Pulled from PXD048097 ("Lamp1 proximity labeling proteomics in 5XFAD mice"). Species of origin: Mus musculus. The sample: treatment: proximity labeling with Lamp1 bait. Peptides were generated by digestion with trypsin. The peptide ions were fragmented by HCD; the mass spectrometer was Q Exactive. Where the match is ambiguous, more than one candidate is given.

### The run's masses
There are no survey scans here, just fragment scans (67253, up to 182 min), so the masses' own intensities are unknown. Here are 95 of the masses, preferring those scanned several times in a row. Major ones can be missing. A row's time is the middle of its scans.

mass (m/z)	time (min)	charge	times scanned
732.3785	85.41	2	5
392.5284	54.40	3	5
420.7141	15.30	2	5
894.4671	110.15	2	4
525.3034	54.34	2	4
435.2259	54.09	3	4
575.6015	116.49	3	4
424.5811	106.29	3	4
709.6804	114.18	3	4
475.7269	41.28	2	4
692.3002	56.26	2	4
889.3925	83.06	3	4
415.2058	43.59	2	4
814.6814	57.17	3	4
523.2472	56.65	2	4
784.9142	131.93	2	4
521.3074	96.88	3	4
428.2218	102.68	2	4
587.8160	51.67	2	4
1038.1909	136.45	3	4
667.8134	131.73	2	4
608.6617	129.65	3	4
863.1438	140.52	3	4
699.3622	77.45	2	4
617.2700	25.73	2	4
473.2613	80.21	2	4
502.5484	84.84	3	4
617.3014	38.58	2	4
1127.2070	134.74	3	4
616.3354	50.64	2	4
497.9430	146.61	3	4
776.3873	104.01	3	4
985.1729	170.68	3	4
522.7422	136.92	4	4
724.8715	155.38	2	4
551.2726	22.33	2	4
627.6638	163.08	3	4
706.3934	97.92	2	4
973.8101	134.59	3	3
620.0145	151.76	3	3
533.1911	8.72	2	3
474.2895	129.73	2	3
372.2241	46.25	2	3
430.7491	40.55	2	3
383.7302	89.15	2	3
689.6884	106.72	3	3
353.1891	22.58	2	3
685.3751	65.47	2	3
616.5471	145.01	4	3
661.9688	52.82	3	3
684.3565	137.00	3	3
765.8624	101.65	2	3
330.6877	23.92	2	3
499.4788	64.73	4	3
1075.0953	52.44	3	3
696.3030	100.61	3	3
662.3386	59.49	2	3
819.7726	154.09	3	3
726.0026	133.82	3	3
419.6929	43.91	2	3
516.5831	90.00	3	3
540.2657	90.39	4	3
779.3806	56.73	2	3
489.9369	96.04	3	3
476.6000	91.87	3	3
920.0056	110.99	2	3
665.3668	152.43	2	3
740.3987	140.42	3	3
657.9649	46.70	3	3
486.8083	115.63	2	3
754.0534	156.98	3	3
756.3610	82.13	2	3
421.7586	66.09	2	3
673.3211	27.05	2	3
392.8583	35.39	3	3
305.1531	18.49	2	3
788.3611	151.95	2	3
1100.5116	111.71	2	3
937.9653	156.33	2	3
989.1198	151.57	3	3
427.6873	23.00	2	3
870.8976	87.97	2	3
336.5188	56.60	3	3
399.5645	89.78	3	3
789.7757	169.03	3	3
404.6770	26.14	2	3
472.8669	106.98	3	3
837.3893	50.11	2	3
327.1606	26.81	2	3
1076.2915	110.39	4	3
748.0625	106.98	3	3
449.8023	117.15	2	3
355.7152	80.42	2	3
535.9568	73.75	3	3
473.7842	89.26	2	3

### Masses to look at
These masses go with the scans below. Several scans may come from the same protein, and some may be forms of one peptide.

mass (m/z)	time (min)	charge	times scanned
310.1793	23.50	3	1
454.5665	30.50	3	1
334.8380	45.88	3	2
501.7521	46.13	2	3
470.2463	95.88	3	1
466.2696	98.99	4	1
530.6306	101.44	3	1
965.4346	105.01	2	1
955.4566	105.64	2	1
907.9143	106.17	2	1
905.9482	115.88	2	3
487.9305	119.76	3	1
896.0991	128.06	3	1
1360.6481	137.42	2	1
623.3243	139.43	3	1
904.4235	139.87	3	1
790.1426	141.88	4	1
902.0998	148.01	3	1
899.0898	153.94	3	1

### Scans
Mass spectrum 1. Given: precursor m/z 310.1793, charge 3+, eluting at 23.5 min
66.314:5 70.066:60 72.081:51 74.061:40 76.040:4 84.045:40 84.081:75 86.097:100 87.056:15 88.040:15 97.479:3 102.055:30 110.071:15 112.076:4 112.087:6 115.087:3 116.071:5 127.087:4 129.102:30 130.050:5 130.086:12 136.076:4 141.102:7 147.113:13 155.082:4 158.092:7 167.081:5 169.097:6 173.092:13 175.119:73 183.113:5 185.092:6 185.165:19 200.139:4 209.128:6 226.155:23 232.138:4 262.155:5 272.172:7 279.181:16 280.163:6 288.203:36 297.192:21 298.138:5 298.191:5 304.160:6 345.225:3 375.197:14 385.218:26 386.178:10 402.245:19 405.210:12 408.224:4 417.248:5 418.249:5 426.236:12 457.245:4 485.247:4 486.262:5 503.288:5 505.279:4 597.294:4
Peptide candidates: {"KPAETNLR": "99%"}
Protein: Glutamine synthetase (Glul, P15105)
Peaks accounted for:
175.119 → y1
288.203 → y2
402.245 → y3
503.288 → y4
226.155 → b2
297.192 → b3
426.236 → b4
158.092 → y1-NH3
385.218 → y3-NH3
486.262 → y4-NH3
209.128 → b2-NH3
279.181 → b3-H2O
280.163 → b3-NH3
408.224 → b4-H2O
141.102 → int(PA-CO)
169.097 → int(PA)
298.138 → int(PAE)
70.066 → Imm-P
74.061 → Imm-T
84.045 → Imm-E-H2O
84.081 → Imm-K-NH3
86.097 → Imm-L/I
87.056 → Imm-N
102.055 → Imm-E
112.087 → Imm-R-NH3

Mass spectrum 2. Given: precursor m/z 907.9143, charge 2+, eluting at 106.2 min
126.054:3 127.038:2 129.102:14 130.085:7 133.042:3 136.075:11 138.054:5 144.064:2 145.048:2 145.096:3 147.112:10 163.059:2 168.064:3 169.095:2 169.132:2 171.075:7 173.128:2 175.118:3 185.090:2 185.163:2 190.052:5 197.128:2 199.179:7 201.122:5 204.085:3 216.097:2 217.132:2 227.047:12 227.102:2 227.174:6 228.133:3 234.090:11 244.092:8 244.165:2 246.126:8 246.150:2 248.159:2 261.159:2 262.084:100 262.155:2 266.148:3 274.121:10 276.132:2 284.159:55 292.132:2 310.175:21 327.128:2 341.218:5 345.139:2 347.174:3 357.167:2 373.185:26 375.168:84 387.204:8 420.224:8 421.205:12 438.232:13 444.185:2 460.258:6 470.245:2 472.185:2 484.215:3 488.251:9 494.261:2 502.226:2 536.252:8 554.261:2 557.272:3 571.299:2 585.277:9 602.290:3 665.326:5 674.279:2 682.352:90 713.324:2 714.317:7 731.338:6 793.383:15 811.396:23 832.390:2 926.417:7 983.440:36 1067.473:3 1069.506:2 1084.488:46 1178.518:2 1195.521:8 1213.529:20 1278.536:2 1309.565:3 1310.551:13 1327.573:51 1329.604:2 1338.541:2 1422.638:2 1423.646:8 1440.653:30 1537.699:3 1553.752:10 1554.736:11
Peptide candidates: {"TC[Carbamidomethyl]LLNETGDEPFQYK": "99%"}
Protein: Glutamine synthetase (Glul, P15105)
Peaks accounted for:
147.112 → y1
310.175 → y2
438.232 → y3
682.352 → y5
811.396 → y6
926.417 → y7
983.440 → y8
1084.488 → y9
1213.529 → y10
1327.573 → y11
1440.653 → y12
1553.752 → y13
262.084 → b2
375.168 → b3
488.251 → b4
602.290 → b5
731.338 → b6
832.390 → b7
129.102 → y1-H2O
130.085 → y1-NH3
420.224 → y3-H2O
421.205 → y3-NH3
665.326 → y5-NH3
793.383 → y6-H2O
1195.521 → y10-H2O
1309.565 → y11-H2O
1310.551 → y11-NH3
1422.638 → y12-H2O
470.245 → b4-H2O
713.324 → b6-H2O
234.090 → a2
347.174 → a3
460.258 → a4
199.179 → int(LL-CO)
216.097 → int(NE-CO)
227.102 → int(EP)
227.174 → int(LL)
228.133 → int(LN)
244.092 → int(NE)
246.126 → int(C[Carbamidomethyl]L-CO)
274.121 → int(C[Carbamidomethyl]L)
276.132 → int(FQ)
327.128 → int(NET-H2O)
341.218 → int(LLN)
345.139 → int(NET)
373.185 → int(PFQ)
387.204 → int(C[Carbamidomethyl]LL)
502.226 → int(EPFQ)
536.252 → int(PFQY)
133.042 → Imm-C(cam)
136.075 → Imm-Y

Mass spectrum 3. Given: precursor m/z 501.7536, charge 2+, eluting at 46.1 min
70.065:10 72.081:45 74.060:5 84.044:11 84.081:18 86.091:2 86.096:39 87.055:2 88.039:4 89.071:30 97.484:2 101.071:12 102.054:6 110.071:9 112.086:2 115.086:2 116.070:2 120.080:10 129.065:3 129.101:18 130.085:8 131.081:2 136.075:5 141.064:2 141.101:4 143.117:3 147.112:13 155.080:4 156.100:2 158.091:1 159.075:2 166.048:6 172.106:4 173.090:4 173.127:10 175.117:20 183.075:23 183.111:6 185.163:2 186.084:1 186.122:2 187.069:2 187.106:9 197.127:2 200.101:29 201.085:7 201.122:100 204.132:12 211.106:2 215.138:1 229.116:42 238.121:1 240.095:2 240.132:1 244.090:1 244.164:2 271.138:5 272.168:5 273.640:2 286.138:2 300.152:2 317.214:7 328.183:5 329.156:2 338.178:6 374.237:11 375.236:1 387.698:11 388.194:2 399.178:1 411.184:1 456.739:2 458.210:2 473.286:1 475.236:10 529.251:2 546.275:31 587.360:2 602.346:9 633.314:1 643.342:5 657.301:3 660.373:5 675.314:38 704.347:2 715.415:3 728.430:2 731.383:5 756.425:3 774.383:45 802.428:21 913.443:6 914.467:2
Peptide candidates: {"DIVEAHYR": "99%"}
Protein: Glutamine synthetase (Glul, P15105)
Peaks accounted for:
175.117 → y1
338.178 → y2
475.236 → y3
546.275 → y4
273.640 → y4++
675.314 → y5
774.383 → y6
387.698 → y6++
229.116 → b2
328.183 → b3
158.091 → y1-NH3
458.210 → y3-NH3
529.251 → y4-NH3
657.301 → y5-H2O
329.156 → y5-H2O++
211.106 → b2-H2O
88.039 → a1
201.122 → a2
173.090 → int(EA-CO)
183.075 → int(EA-H2O)
201.085 → int(EA)
300.152 → int(VEA)
72.081 → Imm-V
84.044 → Imm-E-H2O
86.096 → Imm-L/I
102.054 → Imm-E
110.071 → Imm-H
112.086 → Imm-R-NH3
136.075 → Imm-Y
Looks chimeric with: AQAEVEGLGK/2 at m/z 501.27, with y1 147.112, b2 200.101, y2 204.132, b3 271.138, y3 317.214, y4 374.237, y6 602.346, y7 731.383, y8 802.428

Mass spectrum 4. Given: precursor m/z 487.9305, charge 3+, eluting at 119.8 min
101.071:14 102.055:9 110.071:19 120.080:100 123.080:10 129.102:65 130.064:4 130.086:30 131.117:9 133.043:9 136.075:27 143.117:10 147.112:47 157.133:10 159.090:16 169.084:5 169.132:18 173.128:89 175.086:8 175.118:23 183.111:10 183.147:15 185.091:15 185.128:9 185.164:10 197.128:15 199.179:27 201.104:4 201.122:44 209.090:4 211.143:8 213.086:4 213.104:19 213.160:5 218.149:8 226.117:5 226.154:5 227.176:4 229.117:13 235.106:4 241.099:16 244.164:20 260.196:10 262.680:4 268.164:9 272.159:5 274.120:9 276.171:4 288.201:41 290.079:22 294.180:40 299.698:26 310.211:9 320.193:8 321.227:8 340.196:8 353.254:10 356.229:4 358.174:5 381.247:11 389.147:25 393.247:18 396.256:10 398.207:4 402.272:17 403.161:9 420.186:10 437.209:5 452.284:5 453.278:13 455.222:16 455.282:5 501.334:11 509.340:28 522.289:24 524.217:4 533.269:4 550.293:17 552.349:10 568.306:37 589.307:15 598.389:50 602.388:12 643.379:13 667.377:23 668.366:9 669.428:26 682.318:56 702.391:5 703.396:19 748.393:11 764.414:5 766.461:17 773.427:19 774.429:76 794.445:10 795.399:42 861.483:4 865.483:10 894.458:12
Peptide candidates: {"DPNKLVLC[Carbamidomethyl]EVFK": "99%"}
Protein: Glutamine synthetase (Glul, P15105)
Peaks accounted for:
147.112 → y1
294.180 → y2
393.247 → y3
197.128 → y3++
522.289 → y4
682.318 → y5
795.399 → y6
398.207 → y6++
213.086 → b2
455.222 → b4
568.306 → b5
667.377 → b6
129.102 → y1-H2O
130.086 → y1-NH3
276.171 → y2-H2O
437.209 → b4-H2O
550.293 → b5-H2O
185.091 → a2
340.196 → int(PNK)
356.229 → int(NKL)
389.147 → int(C[Carbamidomethyl]EV)
403.161 → int(LC[Carbamidomethyl]E)
453.278 → int(PNKL)
552.349 → int(PNKLV)
102.055 → Imm-E
120.080 → Imm-F
133.043 → Imm-C(cam)

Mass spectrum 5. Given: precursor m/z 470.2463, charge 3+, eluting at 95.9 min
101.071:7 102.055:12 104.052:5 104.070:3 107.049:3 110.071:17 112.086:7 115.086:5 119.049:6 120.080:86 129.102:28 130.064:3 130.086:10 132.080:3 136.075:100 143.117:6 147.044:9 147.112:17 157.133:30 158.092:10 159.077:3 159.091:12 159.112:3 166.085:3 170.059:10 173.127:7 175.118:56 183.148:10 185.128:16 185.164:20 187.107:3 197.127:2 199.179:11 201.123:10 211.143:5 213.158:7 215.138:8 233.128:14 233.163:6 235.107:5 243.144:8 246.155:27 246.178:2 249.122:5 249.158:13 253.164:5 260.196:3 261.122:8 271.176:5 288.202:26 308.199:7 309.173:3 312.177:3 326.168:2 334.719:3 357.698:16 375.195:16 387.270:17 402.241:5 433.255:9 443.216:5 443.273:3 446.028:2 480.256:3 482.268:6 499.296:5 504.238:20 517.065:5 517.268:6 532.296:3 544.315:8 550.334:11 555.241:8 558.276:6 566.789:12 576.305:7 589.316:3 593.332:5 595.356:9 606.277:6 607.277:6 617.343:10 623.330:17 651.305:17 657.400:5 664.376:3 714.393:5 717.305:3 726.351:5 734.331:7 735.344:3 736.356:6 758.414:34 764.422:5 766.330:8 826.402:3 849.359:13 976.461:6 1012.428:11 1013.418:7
Peptide candidates: {"YLRPLDFEEAR": "99%"}
Protein: KIF-binding protein (Kifbp, Q6ZPU9)
Peaks accounted for:
175.118 → y1
246.155 → y2
375.195 → y3
504.238 → y4
651.305 → y5
766.330 → y6
976.461 → y8
566.789 → y9++
623.330 → y10++
433.255 → b3
758.414 → b6
158.092 → y1-NH3
558.276 → y9-NH3++
249.158 → a2
183.148 → int(PL-CO)
211.143 → int(PL)
326.168 → int(PLD)
482.268 → int(RPLD)
102.055 → Imm-E
112.086 → Imm-R-NH3
120.080 → Imm-F
136.075 → Imm-Y

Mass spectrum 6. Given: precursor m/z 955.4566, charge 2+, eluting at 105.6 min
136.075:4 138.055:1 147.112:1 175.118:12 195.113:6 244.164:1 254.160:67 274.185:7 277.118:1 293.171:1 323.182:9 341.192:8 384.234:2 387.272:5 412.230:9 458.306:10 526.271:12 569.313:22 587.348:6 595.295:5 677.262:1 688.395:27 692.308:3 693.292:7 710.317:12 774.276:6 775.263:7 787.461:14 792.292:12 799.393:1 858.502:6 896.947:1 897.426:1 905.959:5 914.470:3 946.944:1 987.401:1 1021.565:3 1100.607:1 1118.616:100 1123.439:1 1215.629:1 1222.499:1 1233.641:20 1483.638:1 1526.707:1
Peptide candidates: {"RPSANC[Trioxidation]DPYAVTEAIVR": "90%"}
Protein: Glutamine synthetase (Glul, P15105)
Peaks accounted for:
175.118 → y1
274.185 → y2
387.272 → y3
458.306 → y4
587.348 → y5
688.395 → y6
787.461 → y7
858.502 → y8
1021.565 → y9
1118.616 → y10
1233.641 → y11
254.160 → b2
341.192 → b3
412.230 → b4
526.271 → b5
677.262 → b6
792.292 → b7
1123.439 → b10
1222.499 → b11
1100.607 → y10-H2O
1215.629 → y11-H2O
323.182 → b3-H2O
774.276 → b7-H2O
775.263 → b7-NH3
384.234 → a4
946.944 → precursor-NH3++
136.075 → Imm-Y

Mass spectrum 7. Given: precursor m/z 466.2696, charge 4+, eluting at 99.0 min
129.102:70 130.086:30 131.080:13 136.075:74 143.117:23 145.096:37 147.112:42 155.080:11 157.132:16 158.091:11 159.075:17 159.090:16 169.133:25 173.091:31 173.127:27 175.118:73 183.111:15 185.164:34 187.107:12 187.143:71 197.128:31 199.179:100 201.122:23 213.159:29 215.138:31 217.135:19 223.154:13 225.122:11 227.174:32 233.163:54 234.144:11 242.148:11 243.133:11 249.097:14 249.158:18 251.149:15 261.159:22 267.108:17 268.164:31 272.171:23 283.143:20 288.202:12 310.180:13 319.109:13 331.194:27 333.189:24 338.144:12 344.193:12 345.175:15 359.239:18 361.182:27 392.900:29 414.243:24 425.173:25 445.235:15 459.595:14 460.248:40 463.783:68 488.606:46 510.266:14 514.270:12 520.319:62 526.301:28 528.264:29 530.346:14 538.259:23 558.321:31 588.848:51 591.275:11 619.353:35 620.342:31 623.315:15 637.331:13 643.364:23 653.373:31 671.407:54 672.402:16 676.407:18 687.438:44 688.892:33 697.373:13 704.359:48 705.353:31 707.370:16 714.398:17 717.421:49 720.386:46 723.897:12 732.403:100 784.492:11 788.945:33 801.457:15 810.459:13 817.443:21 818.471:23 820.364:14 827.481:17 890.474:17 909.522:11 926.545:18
Peptide candidates: {"ATLLSAEHIVIATGGRPR": "99%"}
Protein: Thioredoxin reductase 2, mitochondrial (Txnrd2, Q9JLT4)
Peaks accounted for:
175.118 → y1
272.171 → y2
643.364 → y6
714.398 → y7
827.481 → y8
414.243 → y8++
926.545 → y9
463.783 → y9++
520.319 → y10++
588.848 → y11++
392.900 → y11+++
653.373 → y12++
688.892 → y13++
459.595 → y13+++
732.403 → y14++
488.606 → y14+++
788.945 → y15++
526.301 → y15+++
173.091 → b2
158.091 → y1-NH3
697.373 → y7-NH3
810.459 → y8-NH3
909.522 → y9-NH3
723.897 → y14-NH3++
155.080 → b2-H2O
268.164 → b3-H2O
145.096 → a2
338.144 → int(AEH)
425.173 → int(SAEH)

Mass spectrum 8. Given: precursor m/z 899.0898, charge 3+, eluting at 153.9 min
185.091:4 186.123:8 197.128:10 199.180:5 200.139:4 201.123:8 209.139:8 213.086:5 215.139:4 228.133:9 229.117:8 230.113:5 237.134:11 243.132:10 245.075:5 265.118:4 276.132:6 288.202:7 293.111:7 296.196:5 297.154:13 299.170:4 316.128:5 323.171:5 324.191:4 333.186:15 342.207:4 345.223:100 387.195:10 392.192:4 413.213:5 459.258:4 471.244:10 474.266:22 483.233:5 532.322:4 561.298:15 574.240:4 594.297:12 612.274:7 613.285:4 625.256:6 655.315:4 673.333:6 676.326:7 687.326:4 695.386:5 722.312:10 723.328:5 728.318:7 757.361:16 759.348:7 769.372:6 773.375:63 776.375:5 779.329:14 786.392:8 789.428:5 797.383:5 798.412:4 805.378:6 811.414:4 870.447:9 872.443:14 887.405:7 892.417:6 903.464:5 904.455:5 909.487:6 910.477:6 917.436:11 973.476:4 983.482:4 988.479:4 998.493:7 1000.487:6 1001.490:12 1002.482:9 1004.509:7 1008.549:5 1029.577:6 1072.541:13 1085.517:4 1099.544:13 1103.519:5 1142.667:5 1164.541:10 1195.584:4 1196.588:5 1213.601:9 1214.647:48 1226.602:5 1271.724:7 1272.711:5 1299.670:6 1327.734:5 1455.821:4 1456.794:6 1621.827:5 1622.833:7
Peptide candidates: {"ITGTNAEVMPAQWEFQIGPC[Trioxidation]EGIR": "90%"}
Protein: Glutamine synthetase (Glul, P15105)
Peaks accounted for:
288.202 → y2
345.223 → y3
474.266 → y4
625.256 → y5
722.312 → y6
779.329 → y7
892.417 → y8
215.139 → b2
687.326 → b7
786.392 → b8
917.436 → b9
1085.517 → b11
197.128 → b2-H2O
769.372 → b8-NH3
1195.584 → b12-H2O
297.154 → int(PAQ)
299.170 → int(QIG)
483.233 → int(PAQW)
612.274 → int(PAQWE)
759.348 → int(PAQWEF)
1196.588 → b12-H2O isotope

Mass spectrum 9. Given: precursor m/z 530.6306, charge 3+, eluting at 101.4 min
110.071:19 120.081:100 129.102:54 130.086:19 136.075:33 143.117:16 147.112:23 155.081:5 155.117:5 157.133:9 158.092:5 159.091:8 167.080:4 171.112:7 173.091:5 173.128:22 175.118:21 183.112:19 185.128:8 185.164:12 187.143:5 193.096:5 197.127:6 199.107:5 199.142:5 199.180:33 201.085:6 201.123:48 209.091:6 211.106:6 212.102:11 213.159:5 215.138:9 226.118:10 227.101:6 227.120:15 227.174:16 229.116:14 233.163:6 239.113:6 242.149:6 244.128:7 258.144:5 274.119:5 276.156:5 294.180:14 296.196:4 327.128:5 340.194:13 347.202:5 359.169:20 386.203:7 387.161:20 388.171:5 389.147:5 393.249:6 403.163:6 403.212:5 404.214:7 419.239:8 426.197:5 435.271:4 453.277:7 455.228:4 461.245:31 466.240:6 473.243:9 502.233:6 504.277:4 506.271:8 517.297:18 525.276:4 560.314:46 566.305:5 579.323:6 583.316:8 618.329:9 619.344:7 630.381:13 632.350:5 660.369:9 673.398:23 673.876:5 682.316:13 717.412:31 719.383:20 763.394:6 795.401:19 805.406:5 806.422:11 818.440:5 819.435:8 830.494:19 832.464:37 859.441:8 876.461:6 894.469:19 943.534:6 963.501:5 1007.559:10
Relative to scan 4, the neutral mass is about 128.10 Da heavier. Shared peaks include that scan's y1, y2, y3, y3++, y5 and y6. Moved by the same mass: that scan's b4 to 583.316 (b5 here).
Peptide candidates: {"KDPNKLVLC[Carbamidomethyl]EVFK": "99%"}
Protein: Glutamine synthetase (Glul, P15105)
Peaks accounted for:
147.112 → y1
294.180 → y2
393.249 → y3
197.127 → y3++
682.316 → y5
795.401 → y6
894.469 → y7
1007.559 → y8
504.277 → y8++
673.876 → y11++
244.128 → b2
455.228 → b4
583.316 → b5
129.102 → y1-H2O
130.086 → y1-NH3
876.461 → y7-H2O
226.118 → b2-H2O
227.101 → b2-NH3
340.194 → b6-NH3++
327.128 → int(DPN)
389.147 → int(C[Carbamidomethyl]EV)
403.163 → int(LC[Carbamidomethyl]E)
453.277 → int(PNKL)
502.233 → int(VLC[Carbamidomethyl]E)
120.081 → Imm-F
Looks chimeric with: IILTAQPFR/2 at m/z 529.82, with y1 175.118, b2 227.174, y3 419.239, y5 618.329, y6 719.383, y7 832.464

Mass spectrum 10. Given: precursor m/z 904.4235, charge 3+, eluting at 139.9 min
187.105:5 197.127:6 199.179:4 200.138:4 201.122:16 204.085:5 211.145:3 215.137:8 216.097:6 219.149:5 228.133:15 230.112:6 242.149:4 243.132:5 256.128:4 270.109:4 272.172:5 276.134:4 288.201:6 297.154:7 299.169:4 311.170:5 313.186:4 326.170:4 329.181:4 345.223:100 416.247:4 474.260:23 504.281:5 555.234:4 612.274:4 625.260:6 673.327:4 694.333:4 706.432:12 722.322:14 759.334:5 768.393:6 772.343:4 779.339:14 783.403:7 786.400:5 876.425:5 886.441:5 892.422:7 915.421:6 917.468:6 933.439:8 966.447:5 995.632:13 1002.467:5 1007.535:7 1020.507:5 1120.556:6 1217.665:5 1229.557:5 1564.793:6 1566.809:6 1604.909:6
Peptide candidates: {"ITGTNAEVM[Oxidation]PAQWEFQIGPC[Trioxidation]EGIR": "40%", "another sequence or form": "60%"}
Protein: Glutamine synthetase (Glul, P15105), if the peptide is right
Peaks accounted for:
288.201 → y2
345.223 → y3
474.260 → y4
625.260 → y5
722.322 → y6
779.339 → y7
892.422 → y8
215.137 → b2
786.400 → b8
933.439 → b9
1002.467 → y9-H2O
197.127 → b2-H2O
768.393 → b8-H2O
915.421 → b9-H2O
216.097 → int(TN)
242.149 → int(QI)
276.134 → int(FQ)
297.154 → int(PAQ)
299.169 → int(QIG)
612.274 → int(PAQWE)

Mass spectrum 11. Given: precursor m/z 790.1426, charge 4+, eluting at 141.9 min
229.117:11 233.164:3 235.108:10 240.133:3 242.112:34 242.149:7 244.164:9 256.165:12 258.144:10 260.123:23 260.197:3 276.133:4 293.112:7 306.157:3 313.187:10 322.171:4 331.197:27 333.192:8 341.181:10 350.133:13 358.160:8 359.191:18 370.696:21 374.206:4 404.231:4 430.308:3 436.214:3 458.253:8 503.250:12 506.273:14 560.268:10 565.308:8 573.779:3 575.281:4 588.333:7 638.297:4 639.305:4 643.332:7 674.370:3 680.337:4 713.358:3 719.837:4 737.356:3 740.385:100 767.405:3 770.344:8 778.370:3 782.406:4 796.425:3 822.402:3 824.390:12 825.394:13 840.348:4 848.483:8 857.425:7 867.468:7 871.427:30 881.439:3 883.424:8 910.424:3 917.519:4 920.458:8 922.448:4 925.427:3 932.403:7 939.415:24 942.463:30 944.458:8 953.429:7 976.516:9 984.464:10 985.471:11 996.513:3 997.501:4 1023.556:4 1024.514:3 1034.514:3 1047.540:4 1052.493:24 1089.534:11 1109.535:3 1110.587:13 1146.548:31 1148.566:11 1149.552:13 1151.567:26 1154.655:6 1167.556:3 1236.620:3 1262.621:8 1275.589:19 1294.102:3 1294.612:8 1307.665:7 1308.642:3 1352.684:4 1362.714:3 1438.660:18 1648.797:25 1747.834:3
Peptide candidates: {"TTGVVLDSGDGVTHAVPIYEGFAMPHSIMR": "99%"}
Protein: Alpha-centractin (Actr1a, P61164) (or a close relative)
Peaks accounted for:
306.157 → y2
506.273 → y4
643.332 → y5
322.171 → y5++
740.385 → y6
370.696 → y6++
871.427 → y7
436.214 → y7++
942.463 → y8
1089.534 → y9
1146.548 → y10
573.779 → y10++
1275.589 → y11
638.297 → y11++
1438.660 → y12
719.837 → y12++
1648.797 → y14
1747.834 → y15
1294.102 → y24++
260.123 → b3
359.191 → b4
458.253 → b5
925.427 → y8-NH3
242.112 → b3-H2O
341.181 → b4-H2O
984.464 → b11-H2O
997.501 → b20-H2O++
331.197 → a4
229.117 → int(LD)
240.133 → int(TGV-H2O)
256.165 → int(GVV)
258.144 → int(TGV)
276.133 → int(GFA)
293.112 → int(YE)
350.133 → int(YEG)
374.206 → int(PIY)
503.250 → int(PIYE)
560.268 → int(PIYEG)
985.471 → b11-H2O isotope
1294.612 → y24++ isotope

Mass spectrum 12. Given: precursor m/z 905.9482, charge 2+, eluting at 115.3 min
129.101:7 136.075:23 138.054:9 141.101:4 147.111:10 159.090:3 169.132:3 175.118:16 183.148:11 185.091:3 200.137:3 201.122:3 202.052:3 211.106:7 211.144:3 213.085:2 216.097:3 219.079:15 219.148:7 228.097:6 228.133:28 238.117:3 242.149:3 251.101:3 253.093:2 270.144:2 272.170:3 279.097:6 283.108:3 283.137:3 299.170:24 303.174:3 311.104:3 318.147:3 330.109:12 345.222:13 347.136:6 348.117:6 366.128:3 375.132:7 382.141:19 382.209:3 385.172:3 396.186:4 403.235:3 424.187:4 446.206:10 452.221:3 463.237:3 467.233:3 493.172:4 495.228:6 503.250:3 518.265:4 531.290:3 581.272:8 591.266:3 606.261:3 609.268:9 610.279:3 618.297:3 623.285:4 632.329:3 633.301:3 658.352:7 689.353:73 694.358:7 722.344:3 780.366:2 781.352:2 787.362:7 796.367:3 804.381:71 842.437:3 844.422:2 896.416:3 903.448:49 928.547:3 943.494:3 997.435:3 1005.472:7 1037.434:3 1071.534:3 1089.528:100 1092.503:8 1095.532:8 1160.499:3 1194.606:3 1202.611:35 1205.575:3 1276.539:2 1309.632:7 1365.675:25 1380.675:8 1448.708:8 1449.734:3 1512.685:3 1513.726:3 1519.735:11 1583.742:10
Peptide candidates: {"VQAM[Oxidation]YIWVDGTGEGLR": "90%"}
Protein: Glutamine synthetase (Glul, P15105)
Peaks accounted for:
175.118 → y1
345.222 → y3
531.290 → y5
632.329 → y6
689.353 → y7
804.381 → y8
903.448 → y9
452.221 → y9++
1089.528 → y10
1202.611 → y11
1365.675 → y12
1583.742 → y14
228.133 → b2
299.170 → b3
446.206 → b4
609.268 → b5
722.344 → b6
787.362 → y8-NH3
1448.708 → y13-CH4SO
1519.735 → y14-CH4SO
211.106 → b2-NH3
382.209 → b4-CH4SO
658.352 → b6-CH4SO
943.494 → b8-CH4SO
200.137 → a2
581.272 → a5
694.358 → a6
216.097 → int(GTG)
219.079 → int(AM[Oxidation])
283.108 → int(M[Oxidation]Y-CO)
311.104 → int(M[Oxidation]Y)
347.136 → int(QAM[Oxidation])
382.141 → int(AM[Oxidation]Y)
424.187 → int(M[Oxidation]YI)
495.228 → int(AM[Oxidation]YI)
136.075 → Imm-Y
159.090 → Imm-W

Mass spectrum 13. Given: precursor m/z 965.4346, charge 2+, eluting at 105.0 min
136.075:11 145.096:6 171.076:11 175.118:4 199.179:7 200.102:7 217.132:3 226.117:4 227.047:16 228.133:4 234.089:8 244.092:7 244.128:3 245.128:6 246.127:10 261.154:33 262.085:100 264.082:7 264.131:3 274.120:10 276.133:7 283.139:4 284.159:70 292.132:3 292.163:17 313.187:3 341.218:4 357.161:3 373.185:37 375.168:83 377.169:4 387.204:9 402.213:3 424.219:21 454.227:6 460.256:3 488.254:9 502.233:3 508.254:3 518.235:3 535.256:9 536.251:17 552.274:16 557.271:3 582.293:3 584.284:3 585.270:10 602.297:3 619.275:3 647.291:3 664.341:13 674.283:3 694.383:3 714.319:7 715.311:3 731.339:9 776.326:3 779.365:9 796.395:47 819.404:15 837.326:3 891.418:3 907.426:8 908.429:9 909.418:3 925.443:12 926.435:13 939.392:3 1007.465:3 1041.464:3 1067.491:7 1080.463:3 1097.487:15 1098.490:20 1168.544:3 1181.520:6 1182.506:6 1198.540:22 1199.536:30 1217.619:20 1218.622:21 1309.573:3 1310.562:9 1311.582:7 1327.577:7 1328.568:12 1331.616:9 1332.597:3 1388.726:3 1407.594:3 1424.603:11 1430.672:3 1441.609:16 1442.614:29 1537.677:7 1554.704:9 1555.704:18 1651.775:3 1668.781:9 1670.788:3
Peptide candidates: {"TC[Carbamidomethyl]LLNETGDEPFQYKN at M+1": "90%"}
Protein: Glutamine synthetase (Glul, P15105)
Peaks accounted for:
261.154 → y2
424.219 → y3
552.274 → y4
796.395 → y6
925.443 → y7
1097.487 → y9
1198.540 → y10
1327.577 → y11
1441.609 → y12
1554.704 → y13
262.085 → b2
375.168 → b3
488.254 → b4
602.297 → b5
731.339 → b6
244.128 → y2-NH3
535.256 → y4-NH3
779.365 → y6-NH3
907.426 → y7-H2O
1080.463 → y9-NH3
1181.520 → y10-NH3
1309.573 → y11-H2O
1310.562 → y11-NH3
1424.603 → y12-NH3
1537.677 → y13-NH3
357.161 → b3-H2O
584.284 → b5-H2O
585.270 → b5-NH3
714.319 → b6-NH3
234.089 → a2
460.256 → a4
217.132 → int(PF-CO)
228.133 → int(LN)
244.092 → int(NE)
245.128 → int(PF)
246.127 → int(C[Carbamidomethyl]L-CO)
274.120 → int(C[Carbamidomethyl]L)
276.133 → int(FQ)
292.163 → int(YK)
341.218 → int(LLN)
373.185 → int(PFQ)
387.204 → int(C[Carbamidomethyl]LL)
536.251 → int(PFQY)
664.341 → int(PFQYK)
136.075 → Imm-Y
908.429 → y7-H2O isotope
1098.490 → y9 isotope
1199.536 → y10 isotope
1442.614 → y12 isotope
1555.704 → y13 isotope

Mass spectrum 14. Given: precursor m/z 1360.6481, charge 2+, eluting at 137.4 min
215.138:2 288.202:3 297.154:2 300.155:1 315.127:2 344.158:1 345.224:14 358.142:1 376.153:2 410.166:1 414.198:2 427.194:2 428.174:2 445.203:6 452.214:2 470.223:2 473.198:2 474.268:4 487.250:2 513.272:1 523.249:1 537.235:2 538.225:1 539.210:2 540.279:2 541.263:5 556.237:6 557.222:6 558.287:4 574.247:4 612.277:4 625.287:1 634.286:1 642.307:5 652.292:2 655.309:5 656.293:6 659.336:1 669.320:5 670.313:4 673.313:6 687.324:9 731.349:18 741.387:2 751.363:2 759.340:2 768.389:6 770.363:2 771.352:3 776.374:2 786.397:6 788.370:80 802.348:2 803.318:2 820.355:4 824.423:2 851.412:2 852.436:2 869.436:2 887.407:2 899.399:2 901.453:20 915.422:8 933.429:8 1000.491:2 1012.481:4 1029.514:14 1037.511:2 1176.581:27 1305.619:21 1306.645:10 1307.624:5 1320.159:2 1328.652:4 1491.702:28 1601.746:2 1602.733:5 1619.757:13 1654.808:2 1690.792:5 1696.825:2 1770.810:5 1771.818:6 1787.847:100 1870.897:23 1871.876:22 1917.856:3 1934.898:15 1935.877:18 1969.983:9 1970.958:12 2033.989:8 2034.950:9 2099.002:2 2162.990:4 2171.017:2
Against scan 8, the neutral mass is about 25.03 Da heavier. The peaks in common include that scan's b2, b7, b8, y2, y3 and y4.
Peptide candidates: {"ITGTNAEVM[Oxidation]PAQWEFQIGPC[Carbamidomethyl]EGIR": "99%"}
Protein: Glutamine synthetase (Glul, P15105)
Peaks accounted for:
288.202 → y2
345.224 → y3
474.268 → y4
731.349 → y6
788.370 → y7
901.453 → y8
1029.514 → y9
1176.581 → y10
1305.619 → y11
1491.702 → y12
1619.757 → y13
1690.792 → y14
1787.847 → y15
1934.898 → y16
2162.990 → y18
215.138 → b2
487.250 → b5
558.287 → b6
687.324 → b7
786.397 → b8
933.429 → b9
770.363 → y7-H2O
1601.746 → y13-H2O
1602.733 → y13-NH3
1770.810 → y15-NH3
1917.856 → y16-NH3
2099.002 → y18-CH4SO
470.223 → b5-NH3
540.279 → b6-H2O
541.263 → b6-NH3
669.320 → b7-H2O
768.389 → b8-H2O
869.436 → b9-CH4SO
915.422 → b9-H2O
1012.481 → b10-H2O
659.336 → a7
297.154 → int(PAQ)
300.155 → int(AEV)
315.127 → int(NAE)
344.158 → int(GTNA)
358.142 → int(EVM[Oxidation]-H2O)
376.153 → int(EVM[Oxidation])
414.198 → int(NAEV)
612.277 → int(PAQWE)
759.340 → int(PAQWEF)
1771.818 → y15-NH3 isotope

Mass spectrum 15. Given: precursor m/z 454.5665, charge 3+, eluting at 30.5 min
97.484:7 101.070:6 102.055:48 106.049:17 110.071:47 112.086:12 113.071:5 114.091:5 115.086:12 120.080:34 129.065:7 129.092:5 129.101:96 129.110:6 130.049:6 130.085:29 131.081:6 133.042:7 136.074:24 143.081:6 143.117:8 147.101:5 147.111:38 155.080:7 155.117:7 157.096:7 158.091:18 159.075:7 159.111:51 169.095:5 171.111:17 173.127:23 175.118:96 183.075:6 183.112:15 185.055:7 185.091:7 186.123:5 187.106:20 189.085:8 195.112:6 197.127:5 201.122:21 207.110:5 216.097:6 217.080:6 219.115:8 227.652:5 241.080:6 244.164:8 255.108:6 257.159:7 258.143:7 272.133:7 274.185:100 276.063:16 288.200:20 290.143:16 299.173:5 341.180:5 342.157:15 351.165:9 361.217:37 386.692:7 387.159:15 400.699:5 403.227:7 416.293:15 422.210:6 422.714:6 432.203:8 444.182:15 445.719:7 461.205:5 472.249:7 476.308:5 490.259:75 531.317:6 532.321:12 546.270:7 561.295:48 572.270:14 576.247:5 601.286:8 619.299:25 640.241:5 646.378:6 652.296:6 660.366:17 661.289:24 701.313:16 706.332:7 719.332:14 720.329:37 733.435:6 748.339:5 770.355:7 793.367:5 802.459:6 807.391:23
Peptide candidates: {"KKELDEEESVR": "99%"}
Protein: KIF-binding protein (Kifbp, Q6ZPU9)
Peaks accounted for:
175.118 → y1
274.185 → y2
361.217 → y3
490.259 → y4
619.299 → y5
748.339 → y6
129.101 → b2++
158.091 → y1-NH3
257.159 → y2-NH3
472.249 → y4-H2O
601.286 → y5-H2O
102.055 → Imm-E
112.086 → Imm-R-NH3

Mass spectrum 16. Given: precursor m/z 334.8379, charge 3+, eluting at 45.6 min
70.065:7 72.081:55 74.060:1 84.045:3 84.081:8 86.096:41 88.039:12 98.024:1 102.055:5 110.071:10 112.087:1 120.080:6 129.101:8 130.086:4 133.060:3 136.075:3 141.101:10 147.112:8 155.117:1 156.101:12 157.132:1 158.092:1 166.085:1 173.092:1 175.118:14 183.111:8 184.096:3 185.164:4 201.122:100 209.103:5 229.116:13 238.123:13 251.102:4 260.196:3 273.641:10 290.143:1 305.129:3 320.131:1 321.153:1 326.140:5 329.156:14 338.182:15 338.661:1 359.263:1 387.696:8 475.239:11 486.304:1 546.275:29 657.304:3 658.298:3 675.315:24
The same neutral mass as scan 3, in a different charge state. Shared peaks include that scan's b2, y1, y2, y3, y4, y4++, y5 and y6++.
Peptide candidates: {"DIVEAHYR": "99%"}
Protein: Glutamine synthetase (Glul, P15105)
Peaks accounted for:
175.118 → y1
338.182 → y2
475.239 → y3
238.123 → y3++
546.275 → y4
273.641 → y4++
675.315 → y5
387.696 → y6++
229.116 → b2
158.092 → y1-NH3
321.153 → y2-NH3
657.304 → y5-H2O
88.039 → a1
201.122 → a2
209.103 → int(AH)
72.081 → Imm-V
84.045 → Imm-E-H2O
86.096 → Imm-L/I
102.055 → Imm-E
110.071 → Imm-H
112.087 → Imm-R-NH3
136.075 → Imm-Y

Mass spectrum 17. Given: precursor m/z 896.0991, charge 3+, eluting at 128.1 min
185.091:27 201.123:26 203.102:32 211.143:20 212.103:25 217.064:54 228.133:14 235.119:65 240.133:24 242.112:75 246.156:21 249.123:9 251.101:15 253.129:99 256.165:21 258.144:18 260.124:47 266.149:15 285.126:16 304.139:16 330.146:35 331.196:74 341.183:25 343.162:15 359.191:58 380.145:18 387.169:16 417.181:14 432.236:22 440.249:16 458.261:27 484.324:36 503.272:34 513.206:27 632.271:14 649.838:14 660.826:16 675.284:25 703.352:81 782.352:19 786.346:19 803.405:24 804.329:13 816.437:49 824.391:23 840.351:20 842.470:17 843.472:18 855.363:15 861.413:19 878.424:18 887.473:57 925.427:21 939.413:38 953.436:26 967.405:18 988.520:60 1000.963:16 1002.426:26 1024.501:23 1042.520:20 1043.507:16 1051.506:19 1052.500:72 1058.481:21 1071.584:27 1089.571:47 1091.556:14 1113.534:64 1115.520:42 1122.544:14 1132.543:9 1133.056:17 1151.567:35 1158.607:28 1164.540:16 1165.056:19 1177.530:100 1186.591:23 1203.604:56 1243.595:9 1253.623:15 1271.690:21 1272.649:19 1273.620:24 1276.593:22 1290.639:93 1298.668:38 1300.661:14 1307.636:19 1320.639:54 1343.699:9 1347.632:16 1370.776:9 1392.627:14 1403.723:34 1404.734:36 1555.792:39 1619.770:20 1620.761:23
Compared with scan 11, the neutral mass is about 471.27 Da lighter. Shared peaks include that scan's b3, b4 and b5. Moved by the same mass: scan 11's y10 to 675.284 (y6 here), y11 to 804.329 (y7 here), y12 to 967.405 (y8 here), y14 to 1177.530 (y10 here), y15 to 1276.593 (y11 here).
Peptide candidates: {"TTGVVLDSGDGVTHAVPIYEGFAM[Oxidation]PH": "99%"}
Protein: Alpha-centractin (Actr1a, P61164) (or a close relative)
Peaks accounted for:
253.129 → y2
675.284 → y6
804.329 → y7
967.405 → y8
1177.530 → y10
1276.593 → y11
1347.632 → y12
1000.963 → y19++
1058.481 → y20++
1164.540 → y22++
203.102 → b2
260.124 → b3
359.191 → b4
458.261 → b5
235.119 → y2-H2O
1113.534 → y10-CH4SO
1132.543 → y22-CH4SO++
185.091 → b2-H2O
242.112 → b3-H2O
341.183 → b4-H2O
440.249 → b5-H2O
331.196 → a4
240.133 → int(TGV-H2O)
256.165 → int(GVV)
258.144 → int(TGV)

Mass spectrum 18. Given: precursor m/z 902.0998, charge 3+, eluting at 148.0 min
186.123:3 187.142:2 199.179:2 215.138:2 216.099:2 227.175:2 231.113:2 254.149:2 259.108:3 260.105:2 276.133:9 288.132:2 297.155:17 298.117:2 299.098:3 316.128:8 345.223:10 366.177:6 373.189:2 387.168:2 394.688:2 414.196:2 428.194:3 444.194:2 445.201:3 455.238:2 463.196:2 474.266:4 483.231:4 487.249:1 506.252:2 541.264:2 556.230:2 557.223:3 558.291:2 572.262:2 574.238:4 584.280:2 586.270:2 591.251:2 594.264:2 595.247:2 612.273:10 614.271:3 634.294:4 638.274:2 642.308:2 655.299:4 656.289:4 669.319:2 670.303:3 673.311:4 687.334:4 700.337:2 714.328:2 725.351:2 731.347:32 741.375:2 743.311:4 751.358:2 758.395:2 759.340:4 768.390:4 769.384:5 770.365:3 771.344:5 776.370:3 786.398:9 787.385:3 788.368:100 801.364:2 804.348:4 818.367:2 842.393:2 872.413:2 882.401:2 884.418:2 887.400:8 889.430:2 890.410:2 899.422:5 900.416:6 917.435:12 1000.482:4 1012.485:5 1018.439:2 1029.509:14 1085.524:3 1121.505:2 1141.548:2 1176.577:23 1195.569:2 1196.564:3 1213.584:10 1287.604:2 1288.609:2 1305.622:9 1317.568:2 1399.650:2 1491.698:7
Compared with scan 8, this peptide measures about 9.03 Da heavier. Recurring here: that scan's b2, b7, b8, b9, b11, y3 and y4. Shifted by that mass: scan 8's y5 to 634.294, y6 to 731.347, y7 to 788.368.
Peptide candidates: {"ITGTNAEVMPAQWEFQIGPC[Carbamidomethyl]EGIR": "99%"}
Protein: Glutamine synthetase (Glul, P15105)
Peaks accounted for:
345.223 → y3
474.266 → y4
634.294 → y5
731.347 → y6
366.177 → y6++
788.368 → y7
394.688 → y7++
1029.509 → y9
1176.577 → y10
1305.622 → y11
1491.698 → y12
215.138 → b2
487.249 → b5
558.291 → b6
687.334 → b7
786.398 → b8
917.435 → b9
1085.524 → b11
1213.584 → b12
1399.650 → b13
714.328 → y6-NH3
770.365 → y7-H2O
771.344 → y7-NH3
884.418 → y8-NH3
1012.485 → y9-NH3
506.252 → y9-H2O++
1287.604 → y11-H2O
1000.482 → y17-H2O++
254.149 → b3-H2O
541.264 → b6-NH3
669.319 → b7-H2O
670.303 → b7-NH3
768.390 → b8-H2O
899.422 → b9-H2O
900.416 → b9-NH3
1195.569 → b12-H2O
1196.564 → b12-NH3
187.142 → a2
758.395 → a8
231.113 → int(VM)
276.133 → int(FQ)
288.132 → int(WE-CO)
297.155 → int(PAQ)
298.117 → int(WE-H2O)
316.128 → int(WE)
414.196 → int(NAEV)
428.194 → int(MPAQ)
463.196 → int(WEF)
483.231 → int(PAQW)
591.251 → int(QWEF)
612.273 → int(PAQWE)
759.340 → int(PAQWEF)
1288.609 → y11-H2O isotope

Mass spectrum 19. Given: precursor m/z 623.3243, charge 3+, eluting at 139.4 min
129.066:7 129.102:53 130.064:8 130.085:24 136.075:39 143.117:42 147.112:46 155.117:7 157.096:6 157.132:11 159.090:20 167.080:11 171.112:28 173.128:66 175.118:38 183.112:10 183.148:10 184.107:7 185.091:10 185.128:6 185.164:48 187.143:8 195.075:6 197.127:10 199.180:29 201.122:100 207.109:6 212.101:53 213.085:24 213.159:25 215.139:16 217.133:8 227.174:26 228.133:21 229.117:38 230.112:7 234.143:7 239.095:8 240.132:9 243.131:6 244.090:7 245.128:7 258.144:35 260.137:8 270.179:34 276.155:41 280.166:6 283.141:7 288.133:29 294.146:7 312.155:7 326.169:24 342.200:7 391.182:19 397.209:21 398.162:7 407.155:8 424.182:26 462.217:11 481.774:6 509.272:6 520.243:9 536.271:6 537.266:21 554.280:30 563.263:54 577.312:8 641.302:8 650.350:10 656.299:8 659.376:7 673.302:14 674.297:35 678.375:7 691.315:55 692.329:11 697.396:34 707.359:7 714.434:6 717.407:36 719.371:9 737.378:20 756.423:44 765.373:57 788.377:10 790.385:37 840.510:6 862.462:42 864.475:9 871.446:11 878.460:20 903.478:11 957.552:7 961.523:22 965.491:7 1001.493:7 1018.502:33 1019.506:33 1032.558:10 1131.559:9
Peptide candidates: {"VTPNPDLLDLVQTADEK": "99%"}
Protein: Synaptopodin (Synpo, Q8CC35)
Peaks accounted for:
147.112 → y1
276.155 → y2
391.182 → y3
462.217 → y4
563.263 → y5
691.315 → y6
790.385 → y7
903.478 → y8
1018.502 → y9
201.122 → b2
509.272 → b5
737.378 → b7
965.491 → b9
129.102 → y1-H2O
130.085 → y1-NH3
258.144 → y2-H2O
673.302 → y6-H2O
674.297 → y6-NH3
183.112 → b2-H2O
280.166 → b3-H2O
719.371 → b7-H2O
173.128 → a2
270.179 → a3
326.169 → int(PDL)
342.200 → int(DLL)
424.182 → int(PNPD)
537.266 → int(PNPDL)
554.280 → int(PDLLD)
650.350 → int(PNPDLL)
1019.506 → y9 isotope

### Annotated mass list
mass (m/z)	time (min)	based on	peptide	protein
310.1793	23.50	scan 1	KPAETNLR	Glul
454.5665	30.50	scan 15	KKELDEEESVR	Kifbp
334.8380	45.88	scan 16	DIVEAHYR	Glul
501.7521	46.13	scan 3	DIVEAHYR	Glul
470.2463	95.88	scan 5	YLRPLDFEEAR	Kifbp
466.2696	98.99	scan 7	ATLLSAEHIVIATGGRPR	Txnrd2
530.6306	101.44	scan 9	KDPNKLVLC[Carbamidomethyl]EVFK	Glul
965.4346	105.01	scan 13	TC[Carbamidomethyl]LLNETGDEPFQYKN at M+1	Glul
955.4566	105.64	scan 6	RPSANC[Trioxidation]DPYAVTEAIVR	Glul
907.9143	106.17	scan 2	TC[Carbamidomethyl]LLNETGDEPFQYK	Glul
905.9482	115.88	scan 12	VQAM[Oxidation]YIWVDGTGEGLR	Glul
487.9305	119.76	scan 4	DPNKLVLC[Carbamidomethyl]EVFK	Glul
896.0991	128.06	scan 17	TTGVVLDSGDGVTHAVPIYEGFAM[Oxidation]PH	Actr1a (or a close relative)
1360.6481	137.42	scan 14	ITGTNAEVM[Oxidation]PAQWEFQIGPC[Carbamidomethyl]EGIR	Glul
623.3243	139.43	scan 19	VTPNPDLLDLVQTADEK	Synpo
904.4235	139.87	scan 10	ITGTNAEVM[Oxidation]PAQWEFQIGPC[Trioxidation]EGIR (only a guess)	Glul, if the peptide is right
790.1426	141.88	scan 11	TTGVVLDSGDGVTHAVPIYEGFAMPHSIMR	Actr1a (or a close relative)
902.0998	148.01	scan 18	ITGTNAEVMPAQWEFQIGPC[Carbamidomethyl]EGIR	Glul
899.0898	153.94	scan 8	ITGTNAEVMPAQWEFQIGPC[Trioxidation]EGIR	Glul

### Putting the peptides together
- Scans 1, 2, 3, 4, 6, 8, 9, 12, 13, 14, 16 and 18: 9 peptides of Glutamine synthetase (Glul, P15105). These scans cover residues 26-41, 91-103, 107-114, 174-181, 190-213 and 341-373 of its 373 residues. Scan 10 may belong here too.
- Scans 5 and 15: 2 peptides of KIF-binding protein (Kifbp, Q6ZPU9). These scans cover residues 345-355 and 379-389 of its 617 residues.
- Scans 11 and 17: 2 peptides of Alpha-centractin (Actr1a, P61164). These scans cover residues 153-182 of its 376 residues. Each could also come from a close relative.